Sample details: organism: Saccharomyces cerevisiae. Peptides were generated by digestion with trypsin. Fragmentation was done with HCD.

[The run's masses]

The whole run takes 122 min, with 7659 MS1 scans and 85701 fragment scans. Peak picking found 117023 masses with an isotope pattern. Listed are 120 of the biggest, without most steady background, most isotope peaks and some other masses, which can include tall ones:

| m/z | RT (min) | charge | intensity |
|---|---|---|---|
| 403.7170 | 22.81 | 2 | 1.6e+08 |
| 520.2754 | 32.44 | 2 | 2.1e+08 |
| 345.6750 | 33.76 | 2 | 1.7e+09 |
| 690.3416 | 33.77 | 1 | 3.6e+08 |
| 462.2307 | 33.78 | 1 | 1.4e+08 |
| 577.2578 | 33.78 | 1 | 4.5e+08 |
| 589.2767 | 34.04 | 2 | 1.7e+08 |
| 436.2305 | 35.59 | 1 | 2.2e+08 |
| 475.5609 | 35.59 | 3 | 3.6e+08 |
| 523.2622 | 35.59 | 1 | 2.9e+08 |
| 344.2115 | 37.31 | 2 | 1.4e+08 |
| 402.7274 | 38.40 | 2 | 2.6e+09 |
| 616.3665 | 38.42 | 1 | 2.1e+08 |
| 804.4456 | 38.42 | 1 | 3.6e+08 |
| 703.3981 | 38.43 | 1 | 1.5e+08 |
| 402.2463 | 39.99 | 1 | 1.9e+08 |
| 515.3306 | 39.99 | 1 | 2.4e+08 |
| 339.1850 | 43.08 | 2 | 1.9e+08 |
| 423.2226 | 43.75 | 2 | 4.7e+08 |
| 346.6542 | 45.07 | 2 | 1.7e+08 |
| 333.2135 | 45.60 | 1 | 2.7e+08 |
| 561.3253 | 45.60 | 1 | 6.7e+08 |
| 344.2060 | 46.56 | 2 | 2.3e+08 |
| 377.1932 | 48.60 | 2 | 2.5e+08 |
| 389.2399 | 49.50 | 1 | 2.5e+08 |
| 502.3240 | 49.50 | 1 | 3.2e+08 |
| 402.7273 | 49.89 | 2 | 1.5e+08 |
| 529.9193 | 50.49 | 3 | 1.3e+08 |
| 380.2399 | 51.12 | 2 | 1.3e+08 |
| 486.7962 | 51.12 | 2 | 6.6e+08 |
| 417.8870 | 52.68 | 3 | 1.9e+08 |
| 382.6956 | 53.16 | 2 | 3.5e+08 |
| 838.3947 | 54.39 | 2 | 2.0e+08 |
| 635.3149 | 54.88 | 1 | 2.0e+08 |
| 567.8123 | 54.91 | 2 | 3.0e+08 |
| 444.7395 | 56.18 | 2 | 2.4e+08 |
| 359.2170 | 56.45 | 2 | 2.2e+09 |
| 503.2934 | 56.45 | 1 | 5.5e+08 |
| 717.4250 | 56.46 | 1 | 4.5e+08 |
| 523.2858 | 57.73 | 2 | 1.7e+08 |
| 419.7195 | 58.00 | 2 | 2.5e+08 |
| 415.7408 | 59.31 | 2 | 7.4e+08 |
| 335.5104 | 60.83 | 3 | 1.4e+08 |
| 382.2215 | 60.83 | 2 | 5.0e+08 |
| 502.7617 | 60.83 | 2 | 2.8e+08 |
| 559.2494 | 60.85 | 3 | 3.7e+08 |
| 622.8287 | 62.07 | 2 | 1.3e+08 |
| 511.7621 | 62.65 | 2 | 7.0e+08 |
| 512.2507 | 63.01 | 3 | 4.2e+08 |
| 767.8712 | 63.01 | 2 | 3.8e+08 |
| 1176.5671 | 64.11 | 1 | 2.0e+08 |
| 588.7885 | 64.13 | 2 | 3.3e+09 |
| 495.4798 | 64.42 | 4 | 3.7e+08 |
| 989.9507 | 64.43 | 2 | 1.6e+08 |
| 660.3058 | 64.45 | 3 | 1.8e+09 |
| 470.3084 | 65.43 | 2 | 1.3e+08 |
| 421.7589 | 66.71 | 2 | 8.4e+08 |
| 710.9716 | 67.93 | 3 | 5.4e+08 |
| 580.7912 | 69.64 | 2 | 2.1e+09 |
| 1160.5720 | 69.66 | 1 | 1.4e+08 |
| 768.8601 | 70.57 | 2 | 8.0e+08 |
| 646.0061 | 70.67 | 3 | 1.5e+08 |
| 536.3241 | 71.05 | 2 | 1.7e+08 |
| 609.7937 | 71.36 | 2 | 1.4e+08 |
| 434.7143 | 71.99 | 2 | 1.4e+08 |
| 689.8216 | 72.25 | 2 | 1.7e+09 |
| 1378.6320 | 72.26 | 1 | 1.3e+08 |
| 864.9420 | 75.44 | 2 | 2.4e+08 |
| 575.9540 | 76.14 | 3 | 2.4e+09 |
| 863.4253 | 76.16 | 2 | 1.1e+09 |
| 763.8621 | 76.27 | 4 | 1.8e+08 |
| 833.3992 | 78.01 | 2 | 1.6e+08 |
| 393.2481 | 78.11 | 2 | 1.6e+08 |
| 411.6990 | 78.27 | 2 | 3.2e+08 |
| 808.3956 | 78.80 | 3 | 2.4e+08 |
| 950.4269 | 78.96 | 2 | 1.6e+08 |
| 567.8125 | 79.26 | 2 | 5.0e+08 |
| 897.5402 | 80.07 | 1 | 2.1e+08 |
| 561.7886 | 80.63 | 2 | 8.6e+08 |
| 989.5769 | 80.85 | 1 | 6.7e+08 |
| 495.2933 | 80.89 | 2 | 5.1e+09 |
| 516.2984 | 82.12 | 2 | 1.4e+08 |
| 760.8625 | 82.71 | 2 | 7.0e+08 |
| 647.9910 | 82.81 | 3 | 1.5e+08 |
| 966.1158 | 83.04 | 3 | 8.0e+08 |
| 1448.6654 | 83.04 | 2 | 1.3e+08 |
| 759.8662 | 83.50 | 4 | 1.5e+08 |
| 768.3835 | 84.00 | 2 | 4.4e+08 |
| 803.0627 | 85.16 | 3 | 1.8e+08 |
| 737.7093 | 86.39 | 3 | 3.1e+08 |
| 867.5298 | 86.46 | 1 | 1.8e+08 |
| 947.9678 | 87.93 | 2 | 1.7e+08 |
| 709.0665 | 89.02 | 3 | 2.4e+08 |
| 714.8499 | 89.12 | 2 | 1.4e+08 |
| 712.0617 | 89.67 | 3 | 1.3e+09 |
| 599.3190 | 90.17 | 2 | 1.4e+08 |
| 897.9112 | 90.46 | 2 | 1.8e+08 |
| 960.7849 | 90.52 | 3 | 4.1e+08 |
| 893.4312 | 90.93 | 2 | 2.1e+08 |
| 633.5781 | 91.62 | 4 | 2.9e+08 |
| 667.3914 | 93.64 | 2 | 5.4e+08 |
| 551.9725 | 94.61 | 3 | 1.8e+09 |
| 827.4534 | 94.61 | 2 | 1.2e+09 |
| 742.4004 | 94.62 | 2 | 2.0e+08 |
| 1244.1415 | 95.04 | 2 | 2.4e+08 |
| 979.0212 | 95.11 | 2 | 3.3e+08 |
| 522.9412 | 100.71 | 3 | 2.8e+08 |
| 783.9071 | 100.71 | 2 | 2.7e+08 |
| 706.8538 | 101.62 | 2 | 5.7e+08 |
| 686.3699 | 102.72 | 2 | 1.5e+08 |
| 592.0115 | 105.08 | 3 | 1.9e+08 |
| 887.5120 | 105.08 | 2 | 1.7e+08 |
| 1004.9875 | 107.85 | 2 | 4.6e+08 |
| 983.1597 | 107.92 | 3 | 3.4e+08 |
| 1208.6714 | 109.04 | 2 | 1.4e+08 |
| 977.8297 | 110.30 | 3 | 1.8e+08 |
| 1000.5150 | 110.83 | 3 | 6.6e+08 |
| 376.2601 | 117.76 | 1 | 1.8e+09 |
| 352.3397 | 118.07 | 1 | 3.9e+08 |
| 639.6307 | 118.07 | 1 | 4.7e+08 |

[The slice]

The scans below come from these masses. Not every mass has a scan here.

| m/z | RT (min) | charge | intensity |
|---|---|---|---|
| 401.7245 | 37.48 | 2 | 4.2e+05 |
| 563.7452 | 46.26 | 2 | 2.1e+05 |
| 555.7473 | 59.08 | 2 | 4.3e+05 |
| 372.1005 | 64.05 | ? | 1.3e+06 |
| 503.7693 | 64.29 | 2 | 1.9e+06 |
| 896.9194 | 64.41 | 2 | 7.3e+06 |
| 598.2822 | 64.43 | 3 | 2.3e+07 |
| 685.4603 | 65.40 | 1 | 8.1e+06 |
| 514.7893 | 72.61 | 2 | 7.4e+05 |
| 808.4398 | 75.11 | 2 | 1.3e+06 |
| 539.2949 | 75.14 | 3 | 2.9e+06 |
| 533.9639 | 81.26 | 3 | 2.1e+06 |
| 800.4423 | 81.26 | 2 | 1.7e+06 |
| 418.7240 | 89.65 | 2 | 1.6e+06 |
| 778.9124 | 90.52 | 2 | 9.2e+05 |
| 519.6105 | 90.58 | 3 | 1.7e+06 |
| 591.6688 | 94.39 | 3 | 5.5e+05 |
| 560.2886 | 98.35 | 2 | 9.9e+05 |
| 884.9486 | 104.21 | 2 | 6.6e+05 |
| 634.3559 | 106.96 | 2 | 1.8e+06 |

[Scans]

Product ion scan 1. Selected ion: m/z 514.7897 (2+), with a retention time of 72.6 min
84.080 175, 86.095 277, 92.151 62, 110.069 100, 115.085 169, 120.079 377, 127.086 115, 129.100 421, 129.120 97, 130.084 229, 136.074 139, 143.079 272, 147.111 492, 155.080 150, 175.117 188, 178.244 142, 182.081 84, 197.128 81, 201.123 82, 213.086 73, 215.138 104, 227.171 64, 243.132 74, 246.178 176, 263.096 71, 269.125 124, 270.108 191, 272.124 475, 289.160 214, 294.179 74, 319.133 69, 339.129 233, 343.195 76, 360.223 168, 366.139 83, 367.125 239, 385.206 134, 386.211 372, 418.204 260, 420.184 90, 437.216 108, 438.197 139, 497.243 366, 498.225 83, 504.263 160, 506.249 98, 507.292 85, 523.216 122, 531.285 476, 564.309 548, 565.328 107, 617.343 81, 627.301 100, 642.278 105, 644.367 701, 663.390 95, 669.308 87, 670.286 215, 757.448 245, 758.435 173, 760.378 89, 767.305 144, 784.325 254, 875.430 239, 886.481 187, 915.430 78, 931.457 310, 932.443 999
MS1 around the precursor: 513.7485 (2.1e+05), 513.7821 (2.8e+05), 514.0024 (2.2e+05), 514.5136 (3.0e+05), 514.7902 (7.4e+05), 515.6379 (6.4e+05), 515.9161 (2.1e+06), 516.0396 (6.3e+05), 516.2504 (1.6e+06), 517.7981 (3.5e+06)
What each peak is: 175.12 is y_1 +R, 289.16 is y_2 +N, 418.20 is y_3 +E, 531.29 is y_4 +L, 644.37 is y_5 +L, 757.45 is y_6 +I, 886.48 is y_7 +E, 143.08 is b_2 +AA, 272.12 is b_3 +E, 385.21 is b_4 +I, 115.09 is a_2, 86.10 is imm. L/I
Proposed peptide: AAEILLENR
Confidence in the match: very high
Alternatives: none

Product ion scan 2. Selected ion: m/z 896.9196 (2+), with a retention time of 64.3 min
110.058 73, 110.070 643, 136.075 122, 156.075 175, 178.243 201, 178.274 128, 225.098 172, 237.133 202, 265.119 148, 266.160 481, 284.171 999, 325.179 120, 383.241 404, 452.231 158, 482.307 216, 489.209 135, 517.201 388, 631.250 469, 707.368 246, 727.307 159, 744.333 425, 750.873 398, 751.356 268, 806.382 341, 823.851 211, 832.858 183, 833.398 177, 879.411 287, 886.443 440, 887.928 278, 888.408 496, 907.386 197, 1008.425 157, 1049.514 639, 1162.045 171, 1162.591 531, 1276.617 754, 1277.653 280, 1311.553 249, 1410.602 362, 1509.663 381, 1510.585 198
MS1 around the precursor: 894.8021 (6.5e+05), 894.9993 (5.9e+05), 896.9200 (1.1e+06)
What each peak is: 284.17 is y_2 +HK, 383.24 is y_3 +V, 482.31 is y_4 +V, 886.44 is y_7 +TC[+71.0371]E, 1049.51 is y_8 +Y, 1162.59 is y_9 +L, 1276.62 is y_10 +N, 750.87 is y_12(2+) +SH, 517.20 is b_4, 631.25 is b_5 +N, 744.33 is b_6 +L, 907.39 is b_7 +Y, 1008.43 is b_8 +T, 1311.55 is b_10 +C[+71.0371]E, 1410.60 is b_11 +V, 1509.66 is b_12 +V, 823.85 is b_13(2+) +H, 266.16 is y_2-18, 806.38 is y_13-18(2+), 727.31 is b_6-17, 265.12 is a_2, 489.21 is a_4, 887.93 is p-18(2+), 888.41 is p-17(2+), 225.10 is int SH, 237.13 is int VH, 110.07 is imm. H, 136.08 is imm. Y
Proposed peptide: YESHNLYTC[+71.0371]EVVHK
Confidence in the match: high
Alternatives: none

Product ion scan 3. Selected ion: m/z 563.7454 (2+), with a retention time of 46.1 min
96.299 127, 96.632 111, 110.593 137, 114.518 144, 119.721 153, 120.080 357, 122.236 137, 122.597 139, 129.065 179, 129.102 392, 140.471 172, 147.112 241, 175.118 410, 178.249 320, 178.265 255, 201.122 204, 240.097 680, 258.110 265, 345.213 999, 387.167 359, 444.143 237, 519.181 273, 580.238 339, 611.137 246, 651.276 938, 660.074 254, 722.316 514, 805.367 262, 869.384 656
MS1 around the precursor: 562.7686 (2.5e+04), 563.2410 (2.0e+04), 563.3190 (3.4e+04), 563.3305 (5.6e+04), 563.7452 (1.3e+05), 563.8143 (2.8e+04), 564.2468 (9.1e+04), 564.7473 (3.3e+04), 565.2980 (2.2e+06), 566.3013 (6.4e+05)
What each peak is: 147.11 is y_1 +K, 580.24 is y_5, 651.28 is y_6 +A, 722.32 is y_7 +A, 869.38 is y_8 +F, 258.11 is b_2 +EQ, 129.10 is y_1-18, 240.10 is b_2-18, 387.17 is b_3-18, 120.08 is imm. F
Proposed peptide: EQFAAM[Oxidation]NN[Deamidated]GK
Confidence in the match: moderate
Alternatives: EQFAAM[Oxidation]N[Deamidated]NGK, very low

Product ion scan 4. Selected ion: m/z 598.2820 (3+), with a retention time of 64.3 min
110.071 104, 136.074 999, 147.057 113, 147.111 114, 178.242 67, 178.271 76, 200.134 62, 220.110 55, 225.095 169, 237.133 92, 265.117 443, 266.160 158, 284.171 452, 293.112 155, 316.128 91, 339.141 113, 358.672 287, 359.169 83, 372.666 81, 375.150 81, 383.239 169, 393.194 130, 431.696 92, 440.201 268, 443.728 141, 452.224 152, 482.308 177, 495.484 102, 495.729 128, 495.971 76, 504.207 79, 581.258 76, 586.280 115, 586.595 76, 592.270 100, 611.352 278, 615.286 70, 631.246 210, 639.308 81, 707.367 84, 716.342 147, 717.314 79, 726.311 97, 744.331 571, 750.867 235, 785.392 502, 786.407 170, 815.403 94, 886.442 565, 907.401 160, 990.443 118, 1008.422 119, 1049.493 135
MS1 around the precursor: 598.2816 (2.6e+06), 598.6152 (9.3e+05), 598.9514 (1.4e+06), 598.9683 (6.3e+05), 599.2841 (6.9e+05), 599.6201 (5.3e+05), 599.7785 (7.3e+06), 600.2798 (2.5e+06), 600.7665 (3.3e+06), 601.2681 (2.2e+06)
Same neutral mass as scan 2, in a different charge state and at about the same time. Shared peaks include scan 2's b_6, b_7, y_2, y_3, y_4, y_7, y_8 and y_12(2+).
What each peak is: 147.11 is y_1 +K, 284.17 is y_2 +H, 383.24 is y_3 +V, 482.31 is y_4 +V, 611.35 is y_5 +E, 785.39 is y_6 +C[+71.0371], 886.44 is y_7 +T, 443.73 is y_7(2+), 1049.49 is y_8 +Y, 750.87 is y_12(2+), 815.40 is y_13(2+) +E, 293.11 is b_2 +YE, 631.25 is b_5 +SHN, 316.13 is b_5(2+), 744.33 is b_6 +L, 372.67 is b_6(2+), 907.40 is b_7 +Y, 266.16 is y_2-18, 726.31 is b_6-18, 990.44 is b_8-18, 495.73 is b_8-18(2+), 265.12 is a_2, 592.27 is p-18(3+), 237.13 is int VH, 339.14 is int SHN, 452.22 is int SHNL, 110.07 is imm. H, 136.07 is imm. Y
Proposed peptide: YESHNLYTC[+71.0371]EVVHK
Confidence in the match: high
Alternatives: none

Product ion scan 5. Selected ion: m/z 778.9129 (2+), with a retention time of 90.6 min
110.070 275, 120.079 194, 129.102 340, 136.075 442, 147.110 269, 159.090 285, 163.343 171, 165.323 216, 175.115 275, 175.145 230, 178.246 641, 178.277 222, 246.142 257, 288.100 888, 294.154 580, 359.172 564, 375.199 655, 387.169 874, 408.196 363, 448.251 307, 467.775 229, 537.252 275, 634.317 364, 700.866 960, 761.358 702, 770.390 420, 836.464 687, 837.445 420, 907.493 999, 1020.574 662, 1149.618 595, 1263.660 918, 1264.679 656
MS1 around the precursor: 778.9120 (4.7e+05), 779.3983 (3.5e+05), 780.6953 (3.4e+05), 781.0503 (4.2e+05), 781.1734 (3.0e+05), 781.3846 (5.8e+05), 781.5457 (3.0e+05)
What each peak is: 175.12 is y_1 +R, 836.46 is y_7, 907.49 is y_8 +A, 1020.57 is y_9 +L, 1149.62 is y_10 +E, 1263.66 is y_11 +N, 700.87 is y_12(2+) +H, 294.15 is b_3 +VGH, 408.20 is b_4 +N, 129.10 is a_2, 770.39 is p-17(2+), 375.20 is int NLF, 110.07 is imm. H, 120.08 is imm. F
Proposed peptide: VGHNELASLNLFSR
Confidence in the match: high
Alternatives: none

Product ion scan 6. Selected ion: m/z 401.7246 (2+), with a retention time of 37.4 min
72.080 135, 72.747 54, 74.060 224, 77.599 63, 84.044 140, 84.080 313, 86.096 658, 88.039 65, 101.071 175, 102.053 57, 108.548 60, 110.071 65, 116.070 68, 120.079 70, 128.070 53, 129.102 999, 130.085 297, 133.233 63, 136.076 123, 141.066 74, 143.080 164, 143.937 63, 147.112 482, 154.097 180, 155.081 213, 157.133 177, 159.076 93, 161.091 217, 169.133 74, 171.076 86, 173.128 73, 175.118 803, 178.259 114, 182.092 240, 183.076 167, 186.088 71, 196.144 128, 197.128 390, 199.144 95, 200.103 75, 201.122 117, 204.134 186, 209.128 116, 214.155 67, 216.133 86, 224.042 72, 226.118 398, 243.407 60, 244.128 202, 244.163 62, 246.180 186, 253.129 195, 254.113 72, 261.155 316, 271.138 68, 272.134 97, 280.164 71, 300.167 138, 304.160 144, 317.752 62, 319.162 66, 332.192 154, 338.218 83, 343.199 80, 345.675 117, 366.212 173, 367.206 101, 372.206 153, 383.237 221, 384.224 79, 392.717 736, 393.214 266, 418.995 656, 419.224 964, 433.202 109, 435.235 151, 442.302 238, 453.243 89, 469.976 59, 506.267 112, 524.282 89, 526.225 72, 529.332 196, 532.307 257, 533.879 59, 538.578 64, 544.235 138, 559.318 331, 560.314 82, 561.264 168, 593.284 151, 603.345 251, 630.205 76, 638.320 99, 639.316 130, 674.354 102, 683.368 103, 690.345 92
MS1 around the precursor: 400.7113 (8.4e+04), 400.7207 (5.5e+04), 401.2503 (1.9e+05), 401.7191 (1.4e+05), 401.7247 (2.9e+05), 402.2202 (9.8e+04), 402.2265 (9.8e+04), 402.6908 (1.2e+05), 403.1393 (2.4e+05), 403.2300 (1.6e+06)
What each peak is: 147.11 is y_1 +K, 261.16 is y_2 +N, 332.19 is y_3 +A, 419.22 is y_4 +S, 532.31 is y_5 +L, 603.35 is y_6 +A, 200.10 is b_2 +QA, 271.14 is b_3 +A, 384.22 is b_4 +L, 129.10 is y_1-18, 130.09 is y_1-17, 244.13 is y_2-17, 182.09 is b_2-18, 183.08 is b_2-17, 253.13 is b_3-18, 254.11 is b_3-17, 366.21 is b_4-18, 453.24 is b_5-18, 524.28 is b_6-18, 638.32 is b_7-18, 101.07 is a_1, 392.72 is p-18(2+), 393.21 is p-17(2+), 343.20 is int AALS, 84.04 is imm. Q-17, 84.08 is imm. K-17, 86.10 is imm. L/I
Proposed peptide: QAALSANK
Confidence in the match: very high
Alternatives: none

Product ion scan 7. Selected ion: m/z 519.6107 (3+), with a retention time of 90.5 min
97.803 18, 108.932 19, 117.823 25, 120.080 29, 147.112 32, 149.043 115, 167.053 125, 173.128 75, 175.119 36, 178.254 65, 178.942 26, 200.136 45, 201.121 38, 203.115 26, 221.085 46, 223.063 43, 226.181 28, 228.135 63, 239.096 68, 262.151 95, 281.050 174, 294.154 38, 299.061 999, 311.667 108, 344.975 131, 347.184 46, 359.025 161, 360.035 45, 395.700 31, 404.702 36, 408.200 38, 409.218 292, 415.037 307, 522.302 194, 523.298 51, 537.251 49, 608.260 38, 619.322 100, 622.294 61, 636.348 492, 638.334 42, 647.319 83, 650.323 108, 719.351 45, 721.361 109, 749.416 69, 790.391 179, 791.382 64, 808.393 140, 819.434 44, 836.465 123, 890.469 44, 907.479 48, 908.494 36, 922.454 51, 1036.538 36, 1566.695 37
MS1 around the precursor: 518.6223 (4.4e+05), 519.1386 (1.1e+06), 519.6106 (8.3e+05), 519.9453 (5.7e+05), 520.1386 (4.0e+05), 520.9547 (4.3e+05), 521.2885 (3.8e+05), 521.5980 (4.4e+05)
Same neutral mass as scan 5, at another charge and at about the same time. Recurring here: scan 5's b_3, b_4, y_1 and y_7.
What each peak is: 175.12 is y_1 +R, 262.15 is y_2 +S, 409.22 is y_3 +F, 522.30 is y_4 +L, 636.35 is y_5 +N, 749.42 is y_6 +L, 836.47 is y_7 +S, 294.15 is b_3 +VGH, 408.20 is b_4 +N, 650.32 is b_6 +EL, 721.36 is b_7 +A, 808.39 is b_8 +S, 404.70 is b_8(2+), 619.32 is y_5-17, 819.43 is y_7-17, 890.47 is y_8-17, 790.39 is b_8-18, 395.70 is b_8-18(2+), 173.13 is int SL-28, 201.12 is int SL, 228.14 is int LN, 120.08 is imm. F
Proposed peptide: VGHNELASLNLFSR
Confidence in the match: very high
Alternatives: none

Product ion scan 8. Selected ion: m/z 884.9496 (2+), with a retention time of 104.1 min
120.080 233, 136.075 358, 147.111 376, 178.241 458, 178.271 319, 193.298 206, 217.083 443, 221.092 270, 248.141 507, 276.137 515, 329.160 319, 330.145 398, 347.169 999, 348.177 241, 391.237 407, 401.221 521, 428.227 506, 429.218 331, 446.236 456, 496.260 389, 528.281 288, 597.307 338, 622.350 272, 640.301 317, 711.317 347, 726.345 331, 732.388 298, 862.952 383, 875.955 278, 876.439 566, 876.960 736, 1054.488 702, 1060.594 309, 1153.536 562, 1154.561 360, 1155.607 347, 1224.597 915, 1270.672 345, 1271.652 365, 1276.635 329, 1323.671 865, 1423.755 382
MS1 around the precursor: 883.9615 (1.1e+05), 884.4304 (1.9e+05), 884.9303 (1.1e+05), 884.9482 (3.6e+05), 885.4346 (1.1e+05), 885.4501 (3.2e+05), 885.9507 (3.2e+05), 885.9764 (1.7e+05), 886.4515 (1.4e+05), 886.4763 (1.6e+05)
What each peak is: 147.11 is y_1 +K, 496.26 is y_3 +YW, 597.31 is y_4 +T, 726.35 is y_5 +E, 1054.49 is y_8 +EQA, 1153.54 is y_9 +V, 1224.60 is y_10 +A, 1323.67 is y_11 +V, 276.14 is b_2 +QF, 347.17 is b_3 +A, 446.24 is b_4 +V, 329.16 is b_3-18, 330.15 is b_3-17, 428.23 is b_4-18, 429.22 is b_4-17, 528.28 is b_5-17, 248.14 is a_2, 875.96 is p-18(2+), 876.44 is p-17(2+), 120.08 is imm. F, 136.08 is imm. Y
Proposed peptide: QFAVVAVEQAETYWK
Confidence in the match: very high
Alternatives: none

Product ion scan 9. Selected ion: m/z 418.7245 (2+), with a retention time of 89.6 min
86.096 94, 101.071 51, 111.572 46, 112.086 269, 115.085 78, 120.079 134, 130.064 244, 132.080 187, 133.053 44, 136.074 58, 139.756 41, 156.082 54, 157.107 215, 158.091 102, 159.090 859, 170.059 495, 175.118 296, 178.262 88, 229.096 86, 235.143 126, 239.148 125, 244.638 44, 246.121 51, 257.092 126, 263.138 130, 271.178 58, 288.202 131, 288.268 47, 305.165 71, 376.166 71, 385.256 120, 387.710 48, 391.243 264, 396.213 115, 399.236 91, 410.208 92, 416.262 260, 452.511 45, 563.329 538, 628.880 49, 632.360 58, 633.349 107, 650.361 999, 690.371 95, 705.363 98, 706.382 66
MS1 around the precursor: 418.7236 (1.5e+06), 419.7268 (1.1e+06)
What each peak is: no assignments
Proposed peptide: no reliable match

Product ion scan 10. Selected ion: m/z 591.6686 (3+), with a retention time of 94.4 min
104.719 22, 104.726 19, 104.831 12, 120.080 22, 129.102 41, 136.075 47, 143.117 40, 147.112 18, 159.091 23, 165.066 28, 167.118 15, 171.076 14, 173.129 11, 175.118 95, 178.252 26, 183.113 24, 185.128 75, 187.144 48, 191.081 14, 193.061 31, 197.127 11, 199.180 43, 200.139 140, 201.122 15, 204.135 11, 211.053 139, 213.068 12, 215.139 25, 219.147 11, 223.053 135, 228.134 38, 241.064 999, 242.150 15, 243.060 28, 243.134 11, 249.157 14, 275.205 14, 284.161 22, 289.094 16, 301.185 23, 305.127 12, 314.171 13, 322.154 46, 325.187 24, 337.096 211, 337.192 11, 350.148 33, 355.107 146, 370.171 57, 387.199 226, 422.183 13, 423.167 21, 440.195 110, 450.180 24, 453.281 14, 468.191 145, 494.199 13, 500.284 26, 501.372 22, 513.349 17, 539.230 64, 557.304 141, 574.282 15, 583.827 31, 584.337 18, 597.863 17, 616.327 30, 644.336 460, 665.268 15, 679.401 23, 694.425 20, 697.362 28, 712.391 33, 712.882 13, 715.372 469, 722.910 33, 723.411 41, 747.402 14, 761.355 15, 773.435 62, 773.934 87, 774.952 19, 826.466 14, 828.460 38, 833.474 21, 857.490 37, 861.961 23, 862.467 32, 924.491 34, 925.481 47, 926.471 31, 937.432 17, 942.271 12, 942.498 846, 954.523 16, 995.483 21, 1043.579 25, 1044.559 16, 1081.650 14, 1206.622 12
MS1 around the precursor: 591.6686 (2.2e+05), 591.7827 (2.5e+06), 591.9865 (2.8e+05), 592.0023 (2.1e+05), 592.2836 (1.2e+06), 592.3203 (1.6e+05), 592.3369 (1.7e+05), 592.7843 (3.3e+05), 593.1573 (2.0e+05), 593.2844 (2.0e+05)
What each peak is: 147.11 is y_1 +K, 275.21 is y_2 +K, 501.37 is y_4 +LL, 1081.65 is y_9, 597.86 is y_10(2+) +L, 679.40 is y_11(2+) +Y, 722.91 is y_12(2+) +S, 773.44 is y_13(2+) +T, 228.13 is b_2 +NL, 129.10 is y_1-18, 200.14 is a_2, 301.19 is a_3, 136.08 is imm. Y, 723.41 is y_12(2+)+i, 773.93 is y_13(2+)+i
Proposed peptide: NLTSYLSHQIDLLKK
Confidence in the match: high
Alternatives: none

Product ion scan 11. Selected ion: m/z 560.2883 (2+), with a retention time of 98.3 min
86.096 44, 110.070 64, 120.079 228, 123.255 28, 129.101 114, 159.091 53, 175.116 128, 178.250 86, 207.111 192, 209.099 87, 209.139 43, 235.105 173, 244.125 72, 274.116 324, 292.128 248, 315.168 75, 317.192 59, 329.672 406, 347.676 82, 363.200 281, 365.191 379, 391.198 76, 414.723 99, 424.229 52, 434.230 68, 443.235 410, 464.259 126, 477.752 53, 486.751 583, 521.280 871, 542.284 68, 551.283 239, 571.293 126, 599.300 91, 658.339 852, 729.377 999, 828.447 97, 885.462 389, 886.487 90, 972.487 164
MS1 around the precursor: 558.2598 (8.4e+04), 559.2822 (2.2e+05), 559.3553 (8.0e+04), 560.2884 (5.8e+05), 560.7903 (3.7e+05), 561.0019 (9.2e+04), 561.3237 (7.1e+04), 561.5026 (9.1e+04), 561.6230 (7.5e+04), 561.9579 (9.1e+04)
What each peak is: 175.12 is y_1 +R, 317.19 is y_3 +AA, 464.26 is y_4 +F, 521.28 is y_5 +G, 658.34 is y_6 +H, 329.67 is y_6(2+), 729.38 is y_7 +A, 365.19 is y_7(2+), 828.45 is y_8 +V, 414.72 is y_8(2+), 885.46 is y_9 +G, 443.24 is y_9(2+), 972.49 is y_10 +S, 486.75 is y_10(2+), 235.11 is b_2 +FS, 292.13 is b_3 +G, 391.20 is b_4 +V, 477.75 is y_10-18(2+), 274.12 is b_3-18, 207.11 is a_2, 363.20 is a_4, 551.28 is p-18(2+), 110.07 is imm. H, 120.08 is imm. F
Proposed peptide: FSGVAHGFAAR
Confidence in the match: very high
Alternatives: none

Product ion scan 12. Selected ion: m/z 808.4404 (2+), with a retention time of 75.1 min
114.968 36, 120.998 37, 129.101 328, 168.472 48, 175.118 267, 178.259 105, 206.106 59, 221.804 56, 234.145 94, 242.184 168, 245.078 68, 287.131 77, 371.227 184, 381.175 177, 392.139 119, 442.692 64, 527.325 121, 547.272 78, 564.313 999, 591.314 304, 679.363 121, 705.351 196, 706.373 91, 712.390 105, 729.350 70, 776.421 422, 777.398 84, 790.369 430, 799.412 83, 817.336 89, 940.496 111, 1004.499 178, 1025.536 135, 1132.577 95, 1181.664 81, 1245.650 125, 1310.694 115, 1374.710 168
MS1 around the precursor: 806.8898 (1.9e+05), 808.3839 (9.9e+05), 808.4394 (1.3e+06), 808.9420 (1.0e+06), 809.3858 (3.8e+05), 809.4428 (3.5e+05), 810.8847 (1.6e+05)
What each peak is: 234.15 is y_2 +SK, 381.18 is y_3 +M[Oxidation], 591.31 is y_5 +PI, 705.35 is y_6 +N, 1004.50 is y_9 +DIA, 1132.58 is y_10 +Q, 1245.65 is y_11 +L, 1374.71 is y_12 +E, 242.18 is b_2 +LK, 371.23 is b_3 +E, 129.10 is y_1-18, 712.39 is y_7-64, 1310.69 is y_12-64
Proposed peptide: LKELQDIANPIM[Oxidation]SK
Confidence in the match: very high
Alternatives: none

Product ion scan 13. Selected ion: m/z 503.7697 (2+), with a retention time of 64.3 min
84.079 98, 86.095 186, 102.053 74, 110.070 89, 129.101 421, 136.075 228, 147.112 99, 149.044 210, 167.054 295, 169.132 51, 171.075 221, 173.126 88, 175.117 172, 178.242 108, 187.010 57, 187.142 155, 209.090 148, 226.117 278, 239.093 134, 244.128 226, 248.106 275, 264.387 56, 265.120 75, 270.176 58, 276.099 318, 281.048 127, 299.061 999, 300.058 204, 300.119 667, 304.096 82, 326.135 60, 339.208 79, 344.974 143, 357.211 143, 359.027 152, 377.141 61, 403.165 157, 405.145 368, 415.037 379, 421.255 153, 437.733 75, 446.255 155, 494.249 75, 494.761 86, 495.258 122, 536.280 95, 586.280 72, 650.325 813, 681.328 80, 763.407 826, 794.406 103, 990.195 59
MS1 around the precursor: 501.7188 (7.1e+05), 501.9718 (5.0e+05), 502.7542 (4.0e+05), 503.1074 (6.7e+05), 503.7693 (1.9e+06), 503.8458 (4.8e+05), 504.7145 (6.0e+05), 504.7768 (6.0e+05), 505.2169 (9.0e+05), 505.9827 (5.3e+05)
What each peak is: 175.12 is y_1 +R, 421.26 is y_3 +FV, 536.28 is y_4 +D, 650.33 is y_5 +N, 763.41 is y_6 +I, 446.26 is y_7(2+) +K, 244.13 is b_2 +DK, 357.21 is b_3 +I, 586.28 is b_5 +ND, 226.12 is b_2-18, 494.76 is p-18(2+), 495.26 is p-17(2+), 377.14 is int NDF, 84.08 is imm. K-17, 86.10 is imm. L/I
Proposed peptide: DKINDFVR
Confidence in the match: very high
Alternatives: none

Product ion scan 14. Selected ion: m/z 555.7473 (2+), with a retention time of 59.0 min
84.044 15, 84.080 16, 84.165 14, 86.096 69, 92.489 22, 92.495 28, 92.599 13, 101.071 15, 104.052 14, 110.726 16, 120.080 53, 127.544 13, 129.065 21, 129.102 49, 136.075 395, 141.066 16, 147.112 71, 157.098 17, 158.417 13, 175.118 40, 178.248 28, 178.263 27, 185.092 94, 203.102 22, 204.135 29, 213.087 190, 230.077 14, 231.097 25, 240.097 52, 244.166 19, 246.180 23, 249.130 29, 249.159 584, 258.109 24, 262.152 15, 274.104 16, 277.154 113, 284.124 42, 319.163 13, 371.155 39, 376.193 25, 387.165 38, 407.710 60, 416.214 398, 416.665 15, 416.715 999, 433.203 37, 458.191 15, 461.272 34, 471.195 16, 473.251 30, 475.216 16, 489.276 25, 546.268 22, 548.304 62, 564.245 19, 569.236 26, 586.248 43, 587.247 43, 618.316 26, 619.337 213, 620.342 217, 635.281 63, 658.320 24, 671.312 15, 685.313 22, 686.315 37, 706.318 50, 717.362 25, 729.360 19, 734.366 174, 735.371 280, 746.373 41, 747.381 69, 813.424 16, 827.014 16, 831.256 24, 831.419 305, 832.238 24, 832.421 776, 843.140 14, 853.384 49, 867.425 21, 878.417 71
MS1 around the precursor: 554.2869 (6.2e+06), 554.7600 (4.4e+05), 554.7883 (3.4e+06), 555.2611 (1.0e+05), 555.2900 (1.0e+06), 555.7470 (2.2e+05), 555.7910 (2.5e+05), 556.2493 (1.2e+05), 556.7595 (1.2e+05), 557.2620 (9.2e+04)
What each peak is: 147.11 is y_1 +K, 204.14 is y_2 +G, 319.16 is y_3 +N[Deamidated], 433.20 is y_4 +N, 564.25 is y_5 +M, 635.28 is y_6 +A, 706.32 is y_7 +A, 853.38 is y_8 +F, 258.11 is b_2 +EQ, 129.10 is y_1-18, 240.10 is b_2-18, 387.17 is b_3-18, 84.04 is imm. E-18, 84.08 is imm. K-17, 101.07 is imm. Q, 104.05 is imm. M, 120.08 is imm. F
Proposed peptide: EQFAAMNN[Deamidated]GK
Confidence in the match: high
Alternatives: none

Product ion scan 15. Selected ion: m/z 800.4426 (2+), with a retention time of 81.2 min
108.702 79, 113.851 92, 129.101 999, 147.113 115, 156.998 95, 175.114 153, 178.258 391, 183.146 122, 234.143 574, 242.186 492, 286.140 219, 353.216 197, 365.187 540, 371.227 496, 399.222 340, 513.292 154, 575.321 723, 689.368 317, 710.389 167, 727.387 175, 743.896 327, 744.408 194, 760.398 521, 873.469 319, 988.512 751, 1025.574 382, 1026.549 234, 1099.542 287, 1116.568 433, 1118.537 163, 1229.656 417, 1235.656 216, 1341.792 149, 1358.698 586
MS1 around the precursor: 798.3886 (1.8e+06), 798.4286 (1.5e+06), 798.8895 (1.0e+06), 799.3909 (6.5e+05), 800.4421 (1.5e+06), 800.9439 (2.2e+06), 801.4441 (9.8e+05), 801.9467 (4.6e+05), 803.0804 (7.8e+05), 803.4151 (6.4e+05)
Against scan 12, the neutral mass is about 16.00 Da lighter. Recurring here: scan 12's b_2, b_3 and y_2. Shifted by that mass: that scan's y_3 to 365.19, y_5 to 575.32, y_6 to 689.37, y_9 to 988.51, y_10 to 1116.57.
What each peak is: 147.11 is y_1 +K, 234.14 is y_2 +S, 365.19 is y_3 +M, 575.32 is y_5 +PI, 689.37 is y_6 +N, 760.40 is y_7 +A, 988.51 is y_9 +DI, 1116.57 is y_10 +Q, 1229.66 is y_11 +L, 1358.70 is y_12 +E, 743.90 is y_13(2+) +K, 242.19 is b_2 +LK, 371.23 is b_3 +E, 727.39 is b_6 +LQD, 1025.57 is b_9 +IAN, 513.29 is b_9(2+), 129.10 is y_1-18, 1099.54 is y_10-17, 353.22 is b_3-18
Proposed peptide: LKELQDIANPIMSK
Confidence in the match: very high
Alternatives: none

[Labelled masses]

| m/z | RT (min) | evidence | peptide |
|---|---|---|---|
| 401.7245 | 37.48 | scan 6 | QAALSANK |
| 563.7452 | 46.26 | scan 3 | EQFAAM[Oxidation]NN[Deamidated]GK (site uncertain) |
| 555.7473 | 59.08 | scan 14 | EQFAAMNN[Deamidated]GK |
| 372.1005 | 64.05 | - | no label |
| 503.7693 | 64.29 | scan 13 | DKINDFVR |
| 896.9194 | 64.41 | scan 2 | YESHNLYTC[+71.0371]EVVHK |
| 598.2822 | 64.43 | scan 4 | YESHNLYTC[+71.0371]EVVHK |
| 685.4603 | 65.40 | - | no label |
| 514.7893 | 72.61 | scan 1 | AAEILLENR |
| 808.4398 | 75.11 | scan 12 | LKELQDIANPIM[Oxidation]SK |
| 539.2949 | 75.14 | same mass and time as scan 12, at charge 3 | LKELQDIANPIM[Oxidation]SK |
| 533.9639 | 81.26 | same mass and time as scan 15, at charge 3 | LKELQDIANPIMSK |
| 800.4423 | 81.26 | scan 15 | LKELQDIANPIMSK |
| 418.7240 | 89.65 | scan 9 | no label |
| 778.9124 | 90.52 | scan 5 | VGHNELASLNLFSR |
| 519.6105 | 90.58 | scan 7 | VGHNELASLNLFSR |
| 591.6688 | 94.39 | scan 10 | NLTSYLSHQIDLLKK |
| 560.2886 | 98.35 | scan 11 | FSGVAHGFAAR |
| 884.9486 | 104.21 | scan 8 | QFAVVAVEQAETYWK |
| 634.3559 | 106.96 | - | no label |